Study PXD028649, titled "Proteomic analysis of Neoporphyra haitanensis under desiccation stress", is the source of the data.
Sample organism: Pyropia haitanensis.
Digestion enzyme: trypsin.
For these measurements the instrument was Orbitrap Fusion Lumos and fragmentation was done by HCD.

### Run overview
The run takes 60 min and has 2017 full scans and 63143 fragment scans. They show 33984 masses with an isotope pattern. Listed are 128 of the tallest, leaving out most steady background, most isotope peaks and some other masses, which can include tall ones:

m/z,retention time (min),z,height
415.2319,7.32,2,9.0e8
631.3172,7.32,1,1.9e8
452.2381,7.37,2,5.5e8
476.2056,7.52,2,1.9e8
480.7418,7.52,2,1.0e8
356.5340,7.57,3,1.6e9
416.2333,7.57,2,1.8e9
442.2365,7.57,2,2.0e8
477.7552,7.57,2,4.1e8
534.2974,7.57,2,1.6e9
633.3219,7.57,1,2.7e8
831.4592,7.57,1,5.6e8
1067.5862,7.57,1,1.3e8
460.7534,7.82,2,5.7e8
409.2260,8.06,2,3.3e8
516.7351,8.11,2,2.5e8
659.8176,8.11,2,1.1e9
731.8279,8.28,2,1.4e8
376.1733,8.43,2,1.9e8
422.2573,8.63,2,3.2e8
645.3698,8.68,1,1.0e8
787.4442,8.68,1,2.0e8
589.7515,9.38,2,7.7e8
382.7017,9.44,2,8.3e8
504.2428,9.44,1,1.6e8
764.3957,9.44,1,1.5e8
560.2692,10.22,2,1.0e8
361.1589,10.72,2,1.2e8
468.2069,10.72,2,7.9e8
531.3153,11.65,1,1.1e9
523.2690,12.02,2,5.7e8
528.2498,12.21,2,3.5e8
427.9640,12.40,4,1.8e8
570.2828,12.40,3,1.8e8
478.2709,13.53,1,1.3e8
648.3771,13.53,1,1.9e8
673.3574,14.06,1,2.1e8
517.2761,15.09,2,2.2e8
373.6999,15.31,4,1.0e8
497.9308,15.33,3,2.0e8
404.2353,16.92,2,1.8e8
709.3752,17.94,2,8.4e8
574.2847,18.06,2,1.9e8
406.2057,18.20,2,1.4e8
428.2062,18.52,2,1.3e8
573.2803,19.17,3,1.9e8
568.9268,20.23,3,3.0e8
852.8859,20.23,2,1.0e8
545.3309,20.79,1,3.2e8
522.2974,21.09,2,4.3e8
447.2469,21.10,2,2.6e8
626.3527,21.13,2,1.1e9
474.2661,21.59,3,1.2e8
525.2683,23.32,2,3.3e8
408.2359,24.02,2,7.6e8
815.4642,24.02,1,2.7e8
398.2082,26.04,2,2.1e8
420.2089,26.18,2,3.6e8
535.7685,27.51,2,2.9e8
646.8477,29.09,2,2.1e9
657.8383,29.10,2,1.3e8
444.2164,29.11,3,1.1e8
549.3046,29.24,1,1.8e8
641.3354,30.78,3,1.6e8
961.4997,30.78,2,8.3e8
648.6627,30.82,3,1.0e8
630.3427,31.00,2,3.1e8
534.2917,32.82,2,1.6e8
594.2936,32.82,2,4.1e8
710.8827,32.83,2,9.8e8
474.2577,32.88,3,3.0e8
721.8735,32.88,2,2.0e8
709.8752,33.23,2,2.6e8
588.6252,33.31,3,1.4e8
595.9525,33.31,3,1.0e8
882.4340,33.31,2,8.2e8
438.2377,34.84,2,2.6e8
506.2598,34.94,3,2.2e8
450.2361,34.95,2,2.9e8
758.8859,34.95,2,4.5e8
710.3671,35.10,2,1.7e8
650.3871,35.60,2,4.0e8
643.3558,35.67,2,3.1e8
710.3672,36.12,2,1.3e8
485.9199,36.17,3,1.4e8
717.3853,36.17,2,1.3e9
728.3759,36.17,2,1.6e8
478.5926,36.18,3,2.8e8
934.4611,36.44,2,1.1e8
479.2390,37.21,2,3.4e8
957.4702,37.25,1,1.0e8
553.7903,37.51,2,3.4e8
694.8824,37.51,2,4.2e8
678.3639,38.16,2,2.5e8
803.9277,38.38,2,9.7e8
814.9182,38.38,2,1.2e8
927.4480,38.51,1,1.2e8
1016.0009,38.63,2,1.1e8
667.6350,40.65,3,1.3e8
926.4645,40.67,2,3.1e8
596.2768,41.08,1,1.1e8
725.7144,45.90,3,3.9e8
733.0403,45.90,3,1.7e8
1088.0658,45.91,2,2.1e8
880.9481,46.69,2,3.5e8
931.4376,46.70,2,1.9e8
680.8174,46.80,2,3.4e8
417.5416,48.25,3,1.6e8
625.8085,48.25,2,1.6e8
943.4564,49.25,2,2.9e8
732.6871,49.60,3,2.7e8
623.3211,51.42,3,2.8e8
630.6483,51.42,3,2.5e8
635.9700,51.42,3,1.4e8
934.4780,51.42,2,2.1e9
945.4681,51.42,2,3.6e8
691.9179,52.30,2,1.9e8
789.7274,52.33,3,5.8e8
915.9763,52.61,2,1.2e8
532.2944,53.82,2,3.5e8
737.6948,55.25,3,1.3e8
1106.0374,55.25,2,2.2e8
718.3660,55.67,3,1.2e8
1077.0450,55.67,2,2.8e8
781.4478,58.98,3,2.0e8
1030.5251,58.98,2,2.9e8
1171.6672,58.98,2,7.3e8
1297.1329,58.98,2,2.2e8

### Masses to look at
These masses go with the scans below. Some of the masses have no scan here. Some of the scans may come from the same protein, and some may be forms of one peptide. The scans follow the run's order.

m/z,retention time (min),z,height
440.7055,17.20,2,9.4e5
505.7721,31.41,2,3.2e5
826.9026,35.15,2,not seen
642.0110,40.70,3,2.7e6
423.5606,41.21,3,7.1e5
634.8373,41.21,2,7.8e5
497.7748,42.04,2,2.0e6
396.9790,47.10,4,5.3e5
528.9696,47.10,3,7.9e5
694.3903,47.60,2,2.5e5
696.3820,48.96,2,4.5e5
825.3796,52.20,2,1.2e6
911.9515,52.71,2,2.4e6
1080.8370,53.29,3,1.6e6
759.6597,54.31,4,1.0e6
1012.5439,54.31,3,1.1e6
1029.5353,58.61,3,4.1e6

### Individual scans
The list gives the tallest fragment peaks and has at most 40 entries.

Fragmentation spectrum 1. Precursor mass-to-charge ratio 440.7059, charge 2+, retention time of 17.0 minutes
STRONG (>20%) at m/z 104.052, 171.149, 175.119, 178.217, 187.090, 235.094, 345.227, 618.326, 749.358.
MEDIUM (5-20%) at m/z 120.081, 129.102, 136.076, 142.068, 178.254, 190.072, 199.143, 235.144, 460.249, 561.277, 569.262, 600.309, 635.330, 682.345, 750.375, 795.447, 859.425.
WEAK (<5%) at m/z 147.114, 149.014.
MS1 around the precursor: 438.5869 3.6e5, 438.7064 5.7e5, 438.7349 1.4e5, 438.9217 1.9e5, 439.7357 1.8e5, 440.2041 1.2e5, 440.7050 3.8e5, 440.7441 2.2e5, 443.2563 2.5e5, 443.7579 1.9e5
Top hit: MMGTDGLR
Probability correct: 99%
From: Uncharacterized protein (I4F81_010392, A0ACC3CCR9, Pyropia yezoensis)
Labelled peaks: 104.052 is imm. M, 175.119 is y(1), 235.094 is a(2), 345.227 is y(3), 460.249 is y(4), 600.309 is y(6)-H2O, 618.326 is y(6), 749.358 is y(7)

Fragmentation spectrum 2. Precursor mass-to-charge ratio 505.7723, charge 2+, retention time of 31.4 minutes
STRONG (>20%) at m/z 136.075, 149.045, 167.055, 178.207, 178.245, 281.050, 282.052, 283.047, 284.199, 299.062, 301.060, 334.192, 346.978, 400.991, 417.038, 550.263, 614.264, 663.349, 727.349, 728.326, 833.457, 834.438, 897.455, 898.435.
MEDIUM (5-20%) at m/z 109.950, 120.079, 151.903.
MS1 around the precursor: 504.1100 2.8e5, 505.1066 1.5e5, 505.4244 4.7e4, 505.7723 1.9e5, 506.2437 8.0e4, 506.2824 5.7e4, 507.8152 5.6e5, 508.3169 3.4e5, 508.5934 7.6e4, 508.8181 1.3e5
Top hit: IGLIEM[Oxidation]YR
Probability correct: 65%
Competing matches: something unlisted (confidence 35%)
From: Glycerol-3-phosphate dehydrogenase [NAD(+)] (T1UMM2, Pyropia haitanensis), if the peptide is right
Labelled peaks: 136.075 is imm. Y, 284.199 is b(3), 550.263 is y(4)-CH4SO, 614.264 is y(4), 663.349 is y(5)-CH4SO, 727.349 is y(5), 833.457 is y(7)-CH4SO, 897.455 is y(7)

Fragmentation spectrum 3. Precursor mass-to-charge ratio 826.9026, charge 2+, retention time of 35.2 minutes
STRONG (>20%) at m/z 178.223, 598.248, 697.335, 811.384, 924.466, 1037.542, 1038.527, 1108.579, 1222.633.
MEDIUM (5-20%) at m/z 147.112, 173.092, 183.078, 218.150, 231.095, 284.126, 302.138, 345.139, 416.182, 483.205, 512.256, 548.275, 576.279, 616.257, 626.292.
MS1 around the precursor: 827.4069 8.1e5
Top hit: EATENAILNANYMAK
Probability correct: 99%
From: Uncharacterized protein (I4F81_010392, A0ACC3CCR9, Pyropia yezoensis)
Labelled peaks: 147.112 is y(1), 173.092 is a(2), 183.078 is b(2)-H2O, 218.150 is y(2), 284.126 is b(3)-H2O, 302.138 is b(3), 345.139 is TEN internal, 512.256 is y(4), 598.248 is b(6)-H2O, 616.257 is b(6), 626.292 is y(5), 697.335 is y(6), 811.384 is y(7), 924.466 is y(8), 1037.542 is y(9), 1108.579 is y(10), 1222.633 is y(11)

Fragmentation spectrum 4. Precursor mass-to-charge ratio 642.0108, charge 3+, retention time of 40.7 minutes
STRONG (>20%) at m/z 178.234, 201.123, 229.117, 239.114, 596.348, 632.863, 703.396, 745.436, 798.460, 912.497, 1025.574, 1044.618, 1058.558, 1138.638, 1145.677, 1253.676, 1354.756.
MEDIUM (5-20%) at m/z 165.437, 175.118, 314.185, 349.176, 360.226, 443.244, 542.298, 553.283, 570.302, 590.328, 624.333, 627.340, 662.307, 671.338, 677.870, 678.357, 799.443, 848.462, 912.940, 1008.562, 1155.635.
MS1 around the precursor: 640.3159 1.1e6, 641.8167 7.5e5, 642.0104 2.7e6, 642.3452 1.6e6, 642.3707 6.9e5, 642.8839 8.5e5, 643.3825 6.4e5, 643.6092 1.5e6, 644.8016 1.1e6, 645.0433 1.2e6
Top hit: VEGGNLTDIINTTHVNVK
Probability correct: 99%
From: Glycerol-3-phosphate dehydrogenase [NAD(+)] (T1UMM2, Pyropia haitanensis)
Labelled peaks: 201.123 is a(2), 229.117 is b(2), 239.114 is TH internal, 360.226 is y(3), 596.348 is y(5), 627.340 is y(11)^2, 671.338 is b(7), 677.870 is y(12)^2, 798.460 is y(7), 848.462 is y(16)^2, 912.497 is y(8), 1008.562 is y(9)-NH3, 1025.574 is y(9), 1138.638 is y(10), 1253.676 is y(11), 1354.756 is y(12)

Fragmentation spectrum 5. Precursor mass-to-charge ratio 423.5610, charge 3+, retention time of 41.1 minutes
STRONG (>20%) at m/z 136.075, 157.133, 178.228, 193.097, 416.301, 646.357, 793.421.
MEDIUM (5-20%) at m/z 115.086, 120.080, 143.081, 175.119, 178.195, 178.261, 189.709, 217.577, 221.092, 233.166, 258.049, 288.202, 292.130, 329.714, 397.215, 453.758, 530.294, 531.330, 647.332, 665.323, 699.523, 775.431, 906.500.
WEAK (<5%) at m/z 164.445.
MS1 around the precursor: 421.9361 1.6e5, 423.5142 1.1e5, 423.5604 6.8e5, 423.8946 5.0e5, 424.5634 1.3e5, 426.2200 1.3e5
Top hit: GYAAIFDDLRK
Probability correct: 99%
From: Uncharacterized protein (I4F81_010392, A0ACC3CCR9, Pyropia yezoensis)
Labelled peaks: 115.086 is AA-CO internal, 120.080 is imm. F, 136.075 is imm. Y, 143.081 is AA internal, 193.097 is a(2), 221.092 is b(2), 292.130 is b(3), 397.215 is y(6)^2, 416.301 is y(3), 453.758 is y(7)^2, 531.330 is y(4), 646.357 is y(5), 793.421 is y(6), 906.500 is y(7)

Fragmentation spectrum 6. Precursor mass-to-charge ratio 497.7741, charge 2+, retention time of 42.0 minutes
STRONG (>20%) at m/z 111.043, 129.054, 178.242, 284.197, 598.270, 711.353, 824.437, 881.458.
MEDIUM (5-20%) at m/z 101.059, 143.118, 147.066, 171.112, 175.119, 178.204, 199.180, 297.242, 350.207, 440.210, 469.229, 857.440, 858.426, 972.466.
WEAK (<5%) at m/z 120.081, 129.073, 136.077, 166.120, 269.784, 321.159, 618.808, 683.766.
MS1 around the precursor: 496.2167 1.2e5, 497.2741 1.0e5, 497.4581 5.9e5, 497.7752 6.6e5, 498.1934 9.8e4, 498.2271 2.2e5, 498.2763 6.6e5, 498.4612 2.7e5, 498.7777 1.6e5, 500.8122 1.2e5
Top hit: IGLIEMYR
Probability correct: 99%
From: Glycerol-3-phosphate dehydrogenase [NAD(+)] (T1UMM2, Pyropia haitanensis)
Labelled peaks: 136.077 is imm. Y, 143.118 is a(2), 171.112 is b(2), 175.119 is y(1), 284.197 is b(3), 321.159 is y(2)-NH3, 469.229 is y(3), 598.270 is y(4), 711.353 is y(5), 824.437 is y(6), 881.458 is y(7)

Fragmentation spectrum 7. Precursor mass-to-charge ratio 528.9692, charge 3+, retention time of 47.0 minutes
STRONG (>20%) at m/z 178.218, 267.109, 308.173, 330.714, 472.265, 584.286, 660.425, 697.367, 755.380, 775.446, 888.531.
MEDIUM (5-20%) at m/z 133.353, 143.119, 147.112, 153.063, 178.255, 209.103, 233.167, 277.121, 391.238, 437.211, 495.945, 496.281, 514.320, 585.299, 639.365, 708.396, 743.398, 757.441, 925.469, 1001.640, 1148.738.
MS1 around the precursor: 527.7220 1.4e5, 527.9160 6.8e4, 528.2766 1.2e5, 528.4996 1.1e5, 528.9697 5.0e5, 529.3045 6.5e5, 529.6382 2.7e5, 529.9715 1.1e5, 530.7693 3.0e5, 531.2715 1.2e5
Top hit: VAHEFILDLRPFK
Probability correct: 99%
From: Uncharacterized protein (I4F81_010392, A0ACC3CCR9, Pyropia yezoensis)
Labelled peaks: 143.119 is a(2), 147.112 is y(1), 209.103 is AH internal, 267.109 is HE internal, 277.121 is EF internal, 308.173 is b(3), 330.714 is y(5)^2, 391.238 is y(3), 437.211 is b(4), 472.265 is y(11)^3, 495.945 is y(12)^3, 496.281 is y(12)^3 13C, 584.286 is b(5), 639.365 is y(10)^2, 660.425 is y(5), 697.367 is b(6), 757.441 is y(6)-H2O, 775.446 is y(6), 888.531 is y(7), 925.469 is b(8)

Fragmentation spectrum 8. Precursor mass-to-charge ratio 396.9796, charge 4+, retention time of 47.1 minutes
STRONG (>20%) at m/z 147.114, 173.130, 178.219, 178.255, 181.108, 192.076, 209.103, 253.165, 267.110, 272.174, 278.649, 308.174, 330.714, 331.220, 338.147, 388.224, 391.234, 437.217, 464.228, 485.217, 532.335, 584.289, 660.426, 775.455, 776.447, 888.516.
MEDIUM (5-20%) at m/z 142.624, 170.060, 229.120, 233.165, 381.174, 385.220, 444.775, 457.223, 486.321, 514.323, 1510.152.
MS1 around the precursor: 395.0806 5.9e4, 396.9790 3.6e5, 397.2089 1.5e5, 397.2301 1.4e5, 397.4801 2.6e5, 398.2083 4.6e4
The same neutral mass as scan 7, at another charge and at about the same time. Shared peaks include scan 7's b(4), b(5), y(1), y(3), y(5), y(5)^2, y(6) and y(7).
Top hit: VAHEFILDLRPFK
Probability correct: 99%
From: Uncharacterized protein (I4F81_010392, A0ACC3CCR9, Pyropia yezoensis)
Labelled peaks: 147.114 is y(1), 308.174 is b(3), 330.714 is y(5)^2, 338.147 is AHE internal, 385.220 is DLR internal, 388.224 is y(6)^2, 391.234 is y(3), 437.217 is b(4), 444.775 is y(7)^2, 485.217 is AHEF internal, 584.289 is b(5), 660.426 is y(5), 775.455 is y(6), 888.516 is y(7)

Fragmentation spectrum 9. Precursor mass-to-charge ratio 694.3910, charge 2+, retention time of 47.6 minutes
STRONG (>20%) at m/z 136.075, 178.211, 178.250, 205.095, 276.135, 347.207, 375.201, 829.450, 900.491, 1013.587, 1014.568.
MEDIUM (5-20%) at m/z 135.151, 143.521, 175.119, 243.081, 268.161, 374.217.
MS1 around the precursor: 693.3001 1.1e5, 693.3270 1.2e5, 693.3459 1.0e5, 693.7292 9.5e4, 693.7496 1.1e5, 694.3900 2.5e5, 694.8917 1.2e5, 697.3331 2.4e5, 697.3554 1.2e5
Top hit: FGAVIAGGLIDAAGR
Probability correct: 99%
From: Uncharacterized protein (I4F81_010707, A0ACC3CED0, Pyropia yezoensis)
Labelled peaks: 175.119 is y(1), 205.095 is b(2), 276.135 is b(3), 347.207 is a(4), 374.217 is y(4), 375.201 is b(4), 829.450 is y(9), 900.491 is y(10), 1013.587 is y(11), 1014.568 is b(11)

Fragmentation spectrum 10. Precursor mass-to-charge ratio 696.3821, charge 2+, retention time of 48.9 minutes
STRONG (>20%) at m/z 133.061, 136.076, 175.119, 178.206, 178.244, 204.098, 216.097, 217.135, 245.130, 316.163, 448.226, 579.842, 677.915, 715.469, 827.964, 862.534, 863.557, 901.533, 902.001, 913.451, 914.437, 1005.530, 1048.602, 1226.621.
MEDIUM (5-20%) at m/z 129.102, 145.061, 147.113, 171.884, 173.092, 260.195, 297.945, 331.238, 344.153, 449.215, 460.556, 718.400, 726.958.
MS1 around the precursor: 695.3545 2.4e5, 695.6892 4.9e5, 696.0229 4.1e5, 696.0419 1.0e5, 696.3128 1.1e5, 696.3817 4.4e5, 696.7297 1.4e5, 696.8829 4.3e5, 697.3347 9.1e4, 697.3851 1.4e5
Top hit: SGAQGEFTGLLAIK
Probability correct: 99%
From: Uncharacterized protein (I4F81_010392, A0ACC3CCR9, Pyropia yezoensis)
Labelled peaks: 129.102 is y(1)-H2O, 145.061 is b(2), 147.113 is y(1), 216.097 is b(3), 260.195 is y(2), 316.163 is a(4), 331.238 is y(3), 344.153 is b(4), 715.469 is y(7), 862.534 is y(8), 1048.602 is y(10)

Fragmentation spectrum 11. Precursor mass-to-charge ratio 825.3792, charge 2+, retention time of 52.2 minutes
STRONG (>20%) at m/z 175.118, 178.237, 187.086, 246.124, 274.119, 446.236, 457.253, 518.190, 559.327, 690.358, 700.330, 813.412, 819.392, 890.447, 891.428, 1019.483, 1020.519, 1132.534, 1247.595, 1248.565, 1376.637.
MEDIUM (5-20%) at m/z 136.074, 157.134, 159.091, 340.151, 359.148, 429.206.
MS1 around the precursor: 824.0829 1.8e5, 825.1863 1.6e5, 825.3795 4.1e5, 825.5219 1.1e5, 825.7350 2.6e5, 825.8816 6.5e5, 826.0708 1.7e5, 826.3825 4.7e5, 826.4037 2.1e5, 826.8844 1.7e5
Top hit: SWEDLEAEMLNGQK
Probability correct: 99%
From: Glycerol-3-phosphate dehydrogenase [NAD(+)] (T1UMM2, Pyropia haitanensis)
Labelled peaks: 159.091 is imm. W, 246.124 is a(2), 274.119 is b(2), 429.206 is y(4)-NH3, 446.236 is y(4), 518.190 is b(4), 690.358 is y(6), 890.447 is y(8), 1019.483 is y(9), 1247.595 is y(11), 1376.637 is y(12)

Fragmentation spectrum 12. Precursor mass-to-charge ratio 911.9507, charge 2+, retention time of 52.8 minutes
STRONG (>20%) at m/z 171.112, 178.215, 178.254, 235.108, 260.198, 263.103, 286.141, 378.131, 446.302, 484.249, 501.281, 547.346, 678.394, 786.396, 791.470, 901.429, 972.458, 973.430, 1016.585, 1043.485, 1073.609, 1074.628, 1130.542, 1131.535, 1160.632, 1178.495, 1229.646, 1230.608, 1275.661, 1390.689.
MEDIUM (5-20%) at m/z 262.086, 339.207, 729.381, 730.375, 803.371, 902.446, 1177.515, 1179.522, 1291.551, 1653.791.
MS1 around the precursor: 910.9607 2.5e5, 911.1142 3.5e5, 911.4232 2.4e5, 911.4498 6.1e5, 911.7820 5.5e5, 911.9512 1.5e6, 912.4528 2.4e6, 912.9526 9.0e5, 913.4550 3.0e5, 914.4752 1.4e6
Top hit: GIDFDDSGPQLMTSVIK
Probability correct: 99%
From: Glycerol-3-phosphate dehydrogenase [NAD(+)] (T1UMM2, Pyropia haitanensis)
Labelled peaks: 171.112 is b(2), 235.108 is DF-CO internal, 260.198 is y(2), 263.103 is DF internal, 286.141 is b(3), 378.131 is DFD internal, 446.302 is y(4), 547.346 is y(5), 678.394 is y(6), 791.470 is y(7), 1016.585 is y(9), 1073.609 is y(10), 1160.632 is y(11), 1275.661 is y(12), 1390.689 is y(13)

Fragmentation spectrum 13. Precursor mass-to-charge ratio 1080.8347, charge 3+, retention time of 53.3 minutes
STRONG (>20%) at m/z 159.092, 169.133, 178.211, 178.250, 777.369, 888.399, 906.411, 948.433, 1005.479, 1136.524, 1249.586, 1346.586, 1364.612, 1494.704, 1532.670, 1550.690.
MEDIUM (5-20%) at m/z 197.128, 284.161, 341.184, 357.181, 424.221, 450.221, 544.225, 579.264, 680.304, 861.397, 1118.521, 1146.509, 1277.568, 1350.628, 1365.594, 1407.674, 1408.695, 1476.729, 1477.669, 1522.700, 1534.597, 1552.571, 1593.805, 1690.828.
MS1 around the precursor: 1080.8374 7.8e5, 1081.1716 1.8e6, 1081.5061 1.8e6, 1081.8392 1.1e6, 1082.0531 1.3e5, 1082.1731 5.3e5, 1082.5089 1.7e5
Top hit: LQDYGFHSPTMSWPVSGTLMVEPTESESK
Probability correct: 99%
From: Uncharacterized protein (I4F81_010392, A0ACC3CCR9, Pyropia yezoensis)
Labelled peaks: 159.092 is imm. W, 169.133 is PV-CO internal, 197.128 is PV internal, 284.161 is PVS internal, 341.184 is PVSG internal, 357.181 is b(3), 450.221 is y(4), 544.225 is PTESE internal, 579.264 is y(5), 680.304 is y(6), 777.369 is y(7), 861.397 is b(7), 888.399 is y(8)-H2O, 906.411 is y(8), 948.433 is b(8), 1005.479 is y(9), 1118.521 is b(20)^2, 1136.524 is y(10), 1146.509 is b(10), 1249.586 is y(11), 1277.568 is b(11), 1346.586 is b(12)-H2O, 1350.628 is y(12), 1364.612 is b(12), 1407.674 is y(13), 1477.669 is y(14)-NH3, 1494.704 is y(14), 1532.670 is b(13)-H2O, 1550.690 is b(13), 1593.805 is y(15), 1690.828 is y(16)

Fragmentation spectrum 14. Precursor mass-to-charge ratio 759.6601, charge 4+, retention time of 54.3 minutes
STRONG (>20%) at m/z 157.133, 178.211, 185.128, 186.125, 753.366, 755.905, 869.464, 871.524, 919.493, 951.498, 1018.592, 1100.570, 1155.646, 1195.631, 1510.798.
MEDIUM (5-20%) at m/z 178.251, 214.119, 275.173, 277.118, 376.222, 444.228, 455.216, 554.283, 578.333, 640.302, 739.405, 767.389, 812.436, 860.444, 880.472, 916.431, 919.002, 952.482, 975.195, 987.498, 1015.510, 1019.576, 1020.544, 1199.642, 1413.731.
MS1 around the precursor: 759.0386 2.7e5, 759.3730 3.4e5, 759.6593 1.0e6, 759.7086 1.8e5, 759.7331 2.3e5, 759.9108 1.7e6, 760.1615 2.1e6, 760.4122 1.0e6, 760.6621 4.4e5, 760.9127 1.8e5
Top hit: IAFEGKPIEDVVNIPEEHFLPSVVTGAK
Probability correct: 90%
From: Glycerol-3-phosphate dehydrogenase [NAD(+)] (T1UMM2, Pyropia haitanensis)
Labelled peaks: 157.133 is a(2), 185.128 is b(2), 186.125 is GK internal, 214.119 is VN internal, 275.173 is y(3), 277.118 is FE internal, 376.222 is y(4), 455.216 is PIED internal, 554.283 is PIEDV internal, 578.333 is y(11)^2, 755.905 is y(14)^2, 812.436 is y(15)^2, 860.444 is y(16)-H2O^2, 869.464 is y(16)^2, 871.524 is y(9), 919.002 is y(17)^2, 1018.592 is y(10), 1100.570 is b(10), 1155.646 is y(11), 1195.631 is y(22)^2, 1199.642 is b(11), 1413.731 is y(13), 1510.798 is y(14)

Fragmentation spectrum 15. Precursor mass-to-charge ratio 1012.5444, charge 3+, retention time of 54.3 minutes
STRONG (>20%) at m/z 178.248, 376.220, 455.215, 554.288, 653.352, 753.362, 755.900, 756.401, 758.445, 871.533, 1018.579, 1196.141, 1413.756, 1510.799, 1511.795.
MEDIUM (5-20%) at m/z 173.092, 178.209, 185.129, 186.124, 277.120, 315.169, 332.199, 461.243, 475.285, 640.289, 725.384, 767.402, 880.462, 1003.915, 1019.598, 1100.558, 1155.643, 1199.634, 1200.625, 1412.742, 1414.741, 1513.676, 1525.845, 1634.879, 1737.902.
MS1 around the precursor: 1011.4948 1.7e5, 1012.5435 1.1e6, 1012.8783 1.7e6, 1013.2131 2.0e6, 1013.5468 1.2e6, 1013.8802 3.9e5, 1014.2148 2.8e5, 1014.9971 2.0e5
Same neutral mass as scan 14, in a different charge state and at about the same time. Shared peaks include scan 14's b(11), y(4), y(9), y(10), y(11), y(13), y(14) and y(14)^2.
Top hit: IAFEGKPIEDVVNIPEEHFLPSVVTGAK
Probability correct: 99%
From: Glycerol-3-phosphate dehydrogenase [NAD(+)] (T1UMM2, Pyropia haitanensis)
Labelled peaks: 185.129 is b(2), 186.124 is GK internal, 277.120 is FE internal, 315.169 is b(6)-NH3^2, 332.199 is b(3), 376.220 is y(4), 455.215 is PIED internal, 461.243 is b(4), 475.285 is y(5), 653.352 is PIEDVV internal, 725.384 is b(7)-H2O, 753.362 is PEEHFL internal, 755.900 is y(14)^2, 756.401 is y(14)^2 13C, 758.445 is y(8), 871.533 is y(9), 1018.579 is y(10), 1100.558 is b(10), 1155.643 is y(11), 1199.634 is b(11), 1412.742 is b(13), 1413.756 is y(13), 1510.799 is y(14), 1511.795 is y(14) 13C, 1525.845 is b(14), 1737.902 is y(16)

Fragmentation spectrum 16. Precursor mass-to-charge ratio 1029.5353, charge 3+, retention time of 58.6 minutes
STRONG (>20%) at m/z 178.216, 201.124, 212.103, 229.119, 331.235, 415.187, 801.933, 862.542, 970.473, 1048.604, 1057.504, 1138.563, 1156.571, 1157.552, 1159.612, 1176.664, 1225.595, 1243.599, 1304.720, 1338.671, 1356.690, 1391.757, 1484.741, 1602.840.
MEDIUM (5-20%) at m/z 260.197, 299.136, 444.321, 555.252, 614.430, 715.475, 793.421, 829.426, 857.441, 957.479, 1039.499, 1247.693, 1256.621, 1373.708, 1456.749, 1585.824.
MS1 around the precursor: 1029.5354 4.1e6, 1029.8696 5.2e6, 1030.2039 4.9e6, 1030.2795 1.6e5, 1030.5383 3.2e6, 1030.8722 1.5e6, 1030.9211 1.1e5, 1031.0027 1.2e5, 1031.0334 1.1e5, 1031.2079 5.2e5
Relative to scan 10, the neutral mass is about 1694.83 Da heavier. The peaks in common include that scan's y(2), y(3), y(7), y(8) and y(10).
Top hit: DLADITGFHSVSLQPNSGAQGEFTGLLAIK
Probability correct: 99%
From: Uncharacterized protein (I4F81_010392, A0ACC3CCR9, Pyropia yezoensis)
Labelled peaks: 201.124 is a(2), 212.103 is PN internal, 229.119 is b(2), 260.197 is y(2), 299.136 is PNS internal, 331.235 is y(3), 415.187 is b(4), 444.321 is y(4), 555.252 is PNSGAQ internal, 614.430 is y(6), 715.475 is y(7), 793.421 is y(16)-NH3^2, 801.933 is y(16)^2, 857.441 is y(17)-NH3^2, 862.542 is y(8), 970.473 is b(9), 1039.499 is b(10)-H2O, 1048.604 is y(10), 1057.504 is b(10), 1138.563 is b(11)-H2O, 1156.571 is b(11), 1176.664 is y(11), 1225.595 is b(12)-H2O, 1243.599 is b(12), 1247.693 is y(12), 1304.720 is y(13), 1338.671 is b(13)-H2O, 1356.690 is b(13), 1391.757 is y(14), 1456.749 is a(14), 1484.741 is b(14), 1585.824 is y(16)-NH3, 1602.840 is y(16)

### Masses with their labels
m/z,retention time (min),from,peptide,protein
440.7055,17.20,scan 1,MMGTDGLR,Uncharacterized protein (A0ACC3CCR9)
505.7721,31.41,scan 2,IGLIEM[Oxidation]YR (uncertain),"Glycerol-3-phosphate dehydrogenase [NAD(+)] (T1UMM2), if the peptide is right"
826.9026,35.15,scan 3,EATENAILNANYMAK,Uncharacterized protein (A0ACC3CCR9)
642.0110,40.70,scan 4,VEGGNLTDIINTTHVNVK,Glycerol-3-phosphate dehydrogenase [NAD(+)] (T1UMM2)
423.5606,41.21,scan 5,GYAAIFDDLRK,Uncharacterized protein (A0ACC3CCR9)
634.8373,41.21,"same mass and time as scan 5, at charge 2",GYAAIFDDLRK,Uncharacterized protein (A0ACC3CCR9)
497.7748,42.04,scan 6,IGLIEMYR,Glycerol-3-phosphate dehydrogenase [NAD(+)] (T1UMM2)
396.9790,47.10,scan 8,VAHEFILDLRPFK,Uncharacterized protein (A0ACC3CCR9)
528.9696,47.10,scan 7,VAHEFILDLRPFK,Uncharacterized protein (A0ACC3CCR9)
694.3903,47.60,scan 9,FGAVIAGGLIDAAGR,Uncharacterized protein (A0ACC3CED0)
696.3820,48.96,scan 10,SGAQGEFTGLLAIK,Uncharacterized protein (A0ACC3CCR9)
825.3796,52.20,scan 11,SWEDLEAEMLNGQK,Glycerol-3-phosphate dehydrogenase [NAD(+)] (T1UMM2)
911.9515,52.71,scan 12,GIDFDDSGPQLMTSVIK,Glycerol-3-phosphate dehydrogenase [NAD(+)] (T1UMM2)
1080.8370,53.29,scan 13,LQDYGFHSPTMSWPVSGTLMVEPTESESK,Uncharacterized protein (A0ACC3CCR9)
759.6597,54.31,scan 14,IAFEGKPIEDVVNIPEEHFLPSVVTGAK,Glycerol-3-phosphate dehydrogenase [NAD(+)] (T1UMM2)
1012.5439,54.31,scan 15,IAFEGKPIEDVVNIPEEHFLPSVVTGAK,Glycerol-3-phosphate dehydrogenase [NAD(+)] (T1UMM2)
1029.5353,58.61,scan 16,DLADITGFHSVSLQPNSGAQGEFTGLLAIK,Uncharacterized protein (A0ACC3CCR9)

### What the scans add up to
- Scans 1, 3, 5, 7, 8, 10, 13 and 16: 7 peptides of Uncharacterized protein (I4F81_010392, A0ACC3CCR9, Pyropia yezoensis). These scans cover residues 579-619, 815-837, 854-866 and 880-908 of its 1012 residues.
- Scans 4, 6, 11, 12, 14 and 15: 5 peptides of Glycerol-3-phosphate dehydrogenase [NAD(+)] (T1UMM2, Pyropia haitanensis). These scans cover residues 64-81, 140-156, 249-256, 308-321 and 353-380 of its 386 residues. Scan 2 may belong here too.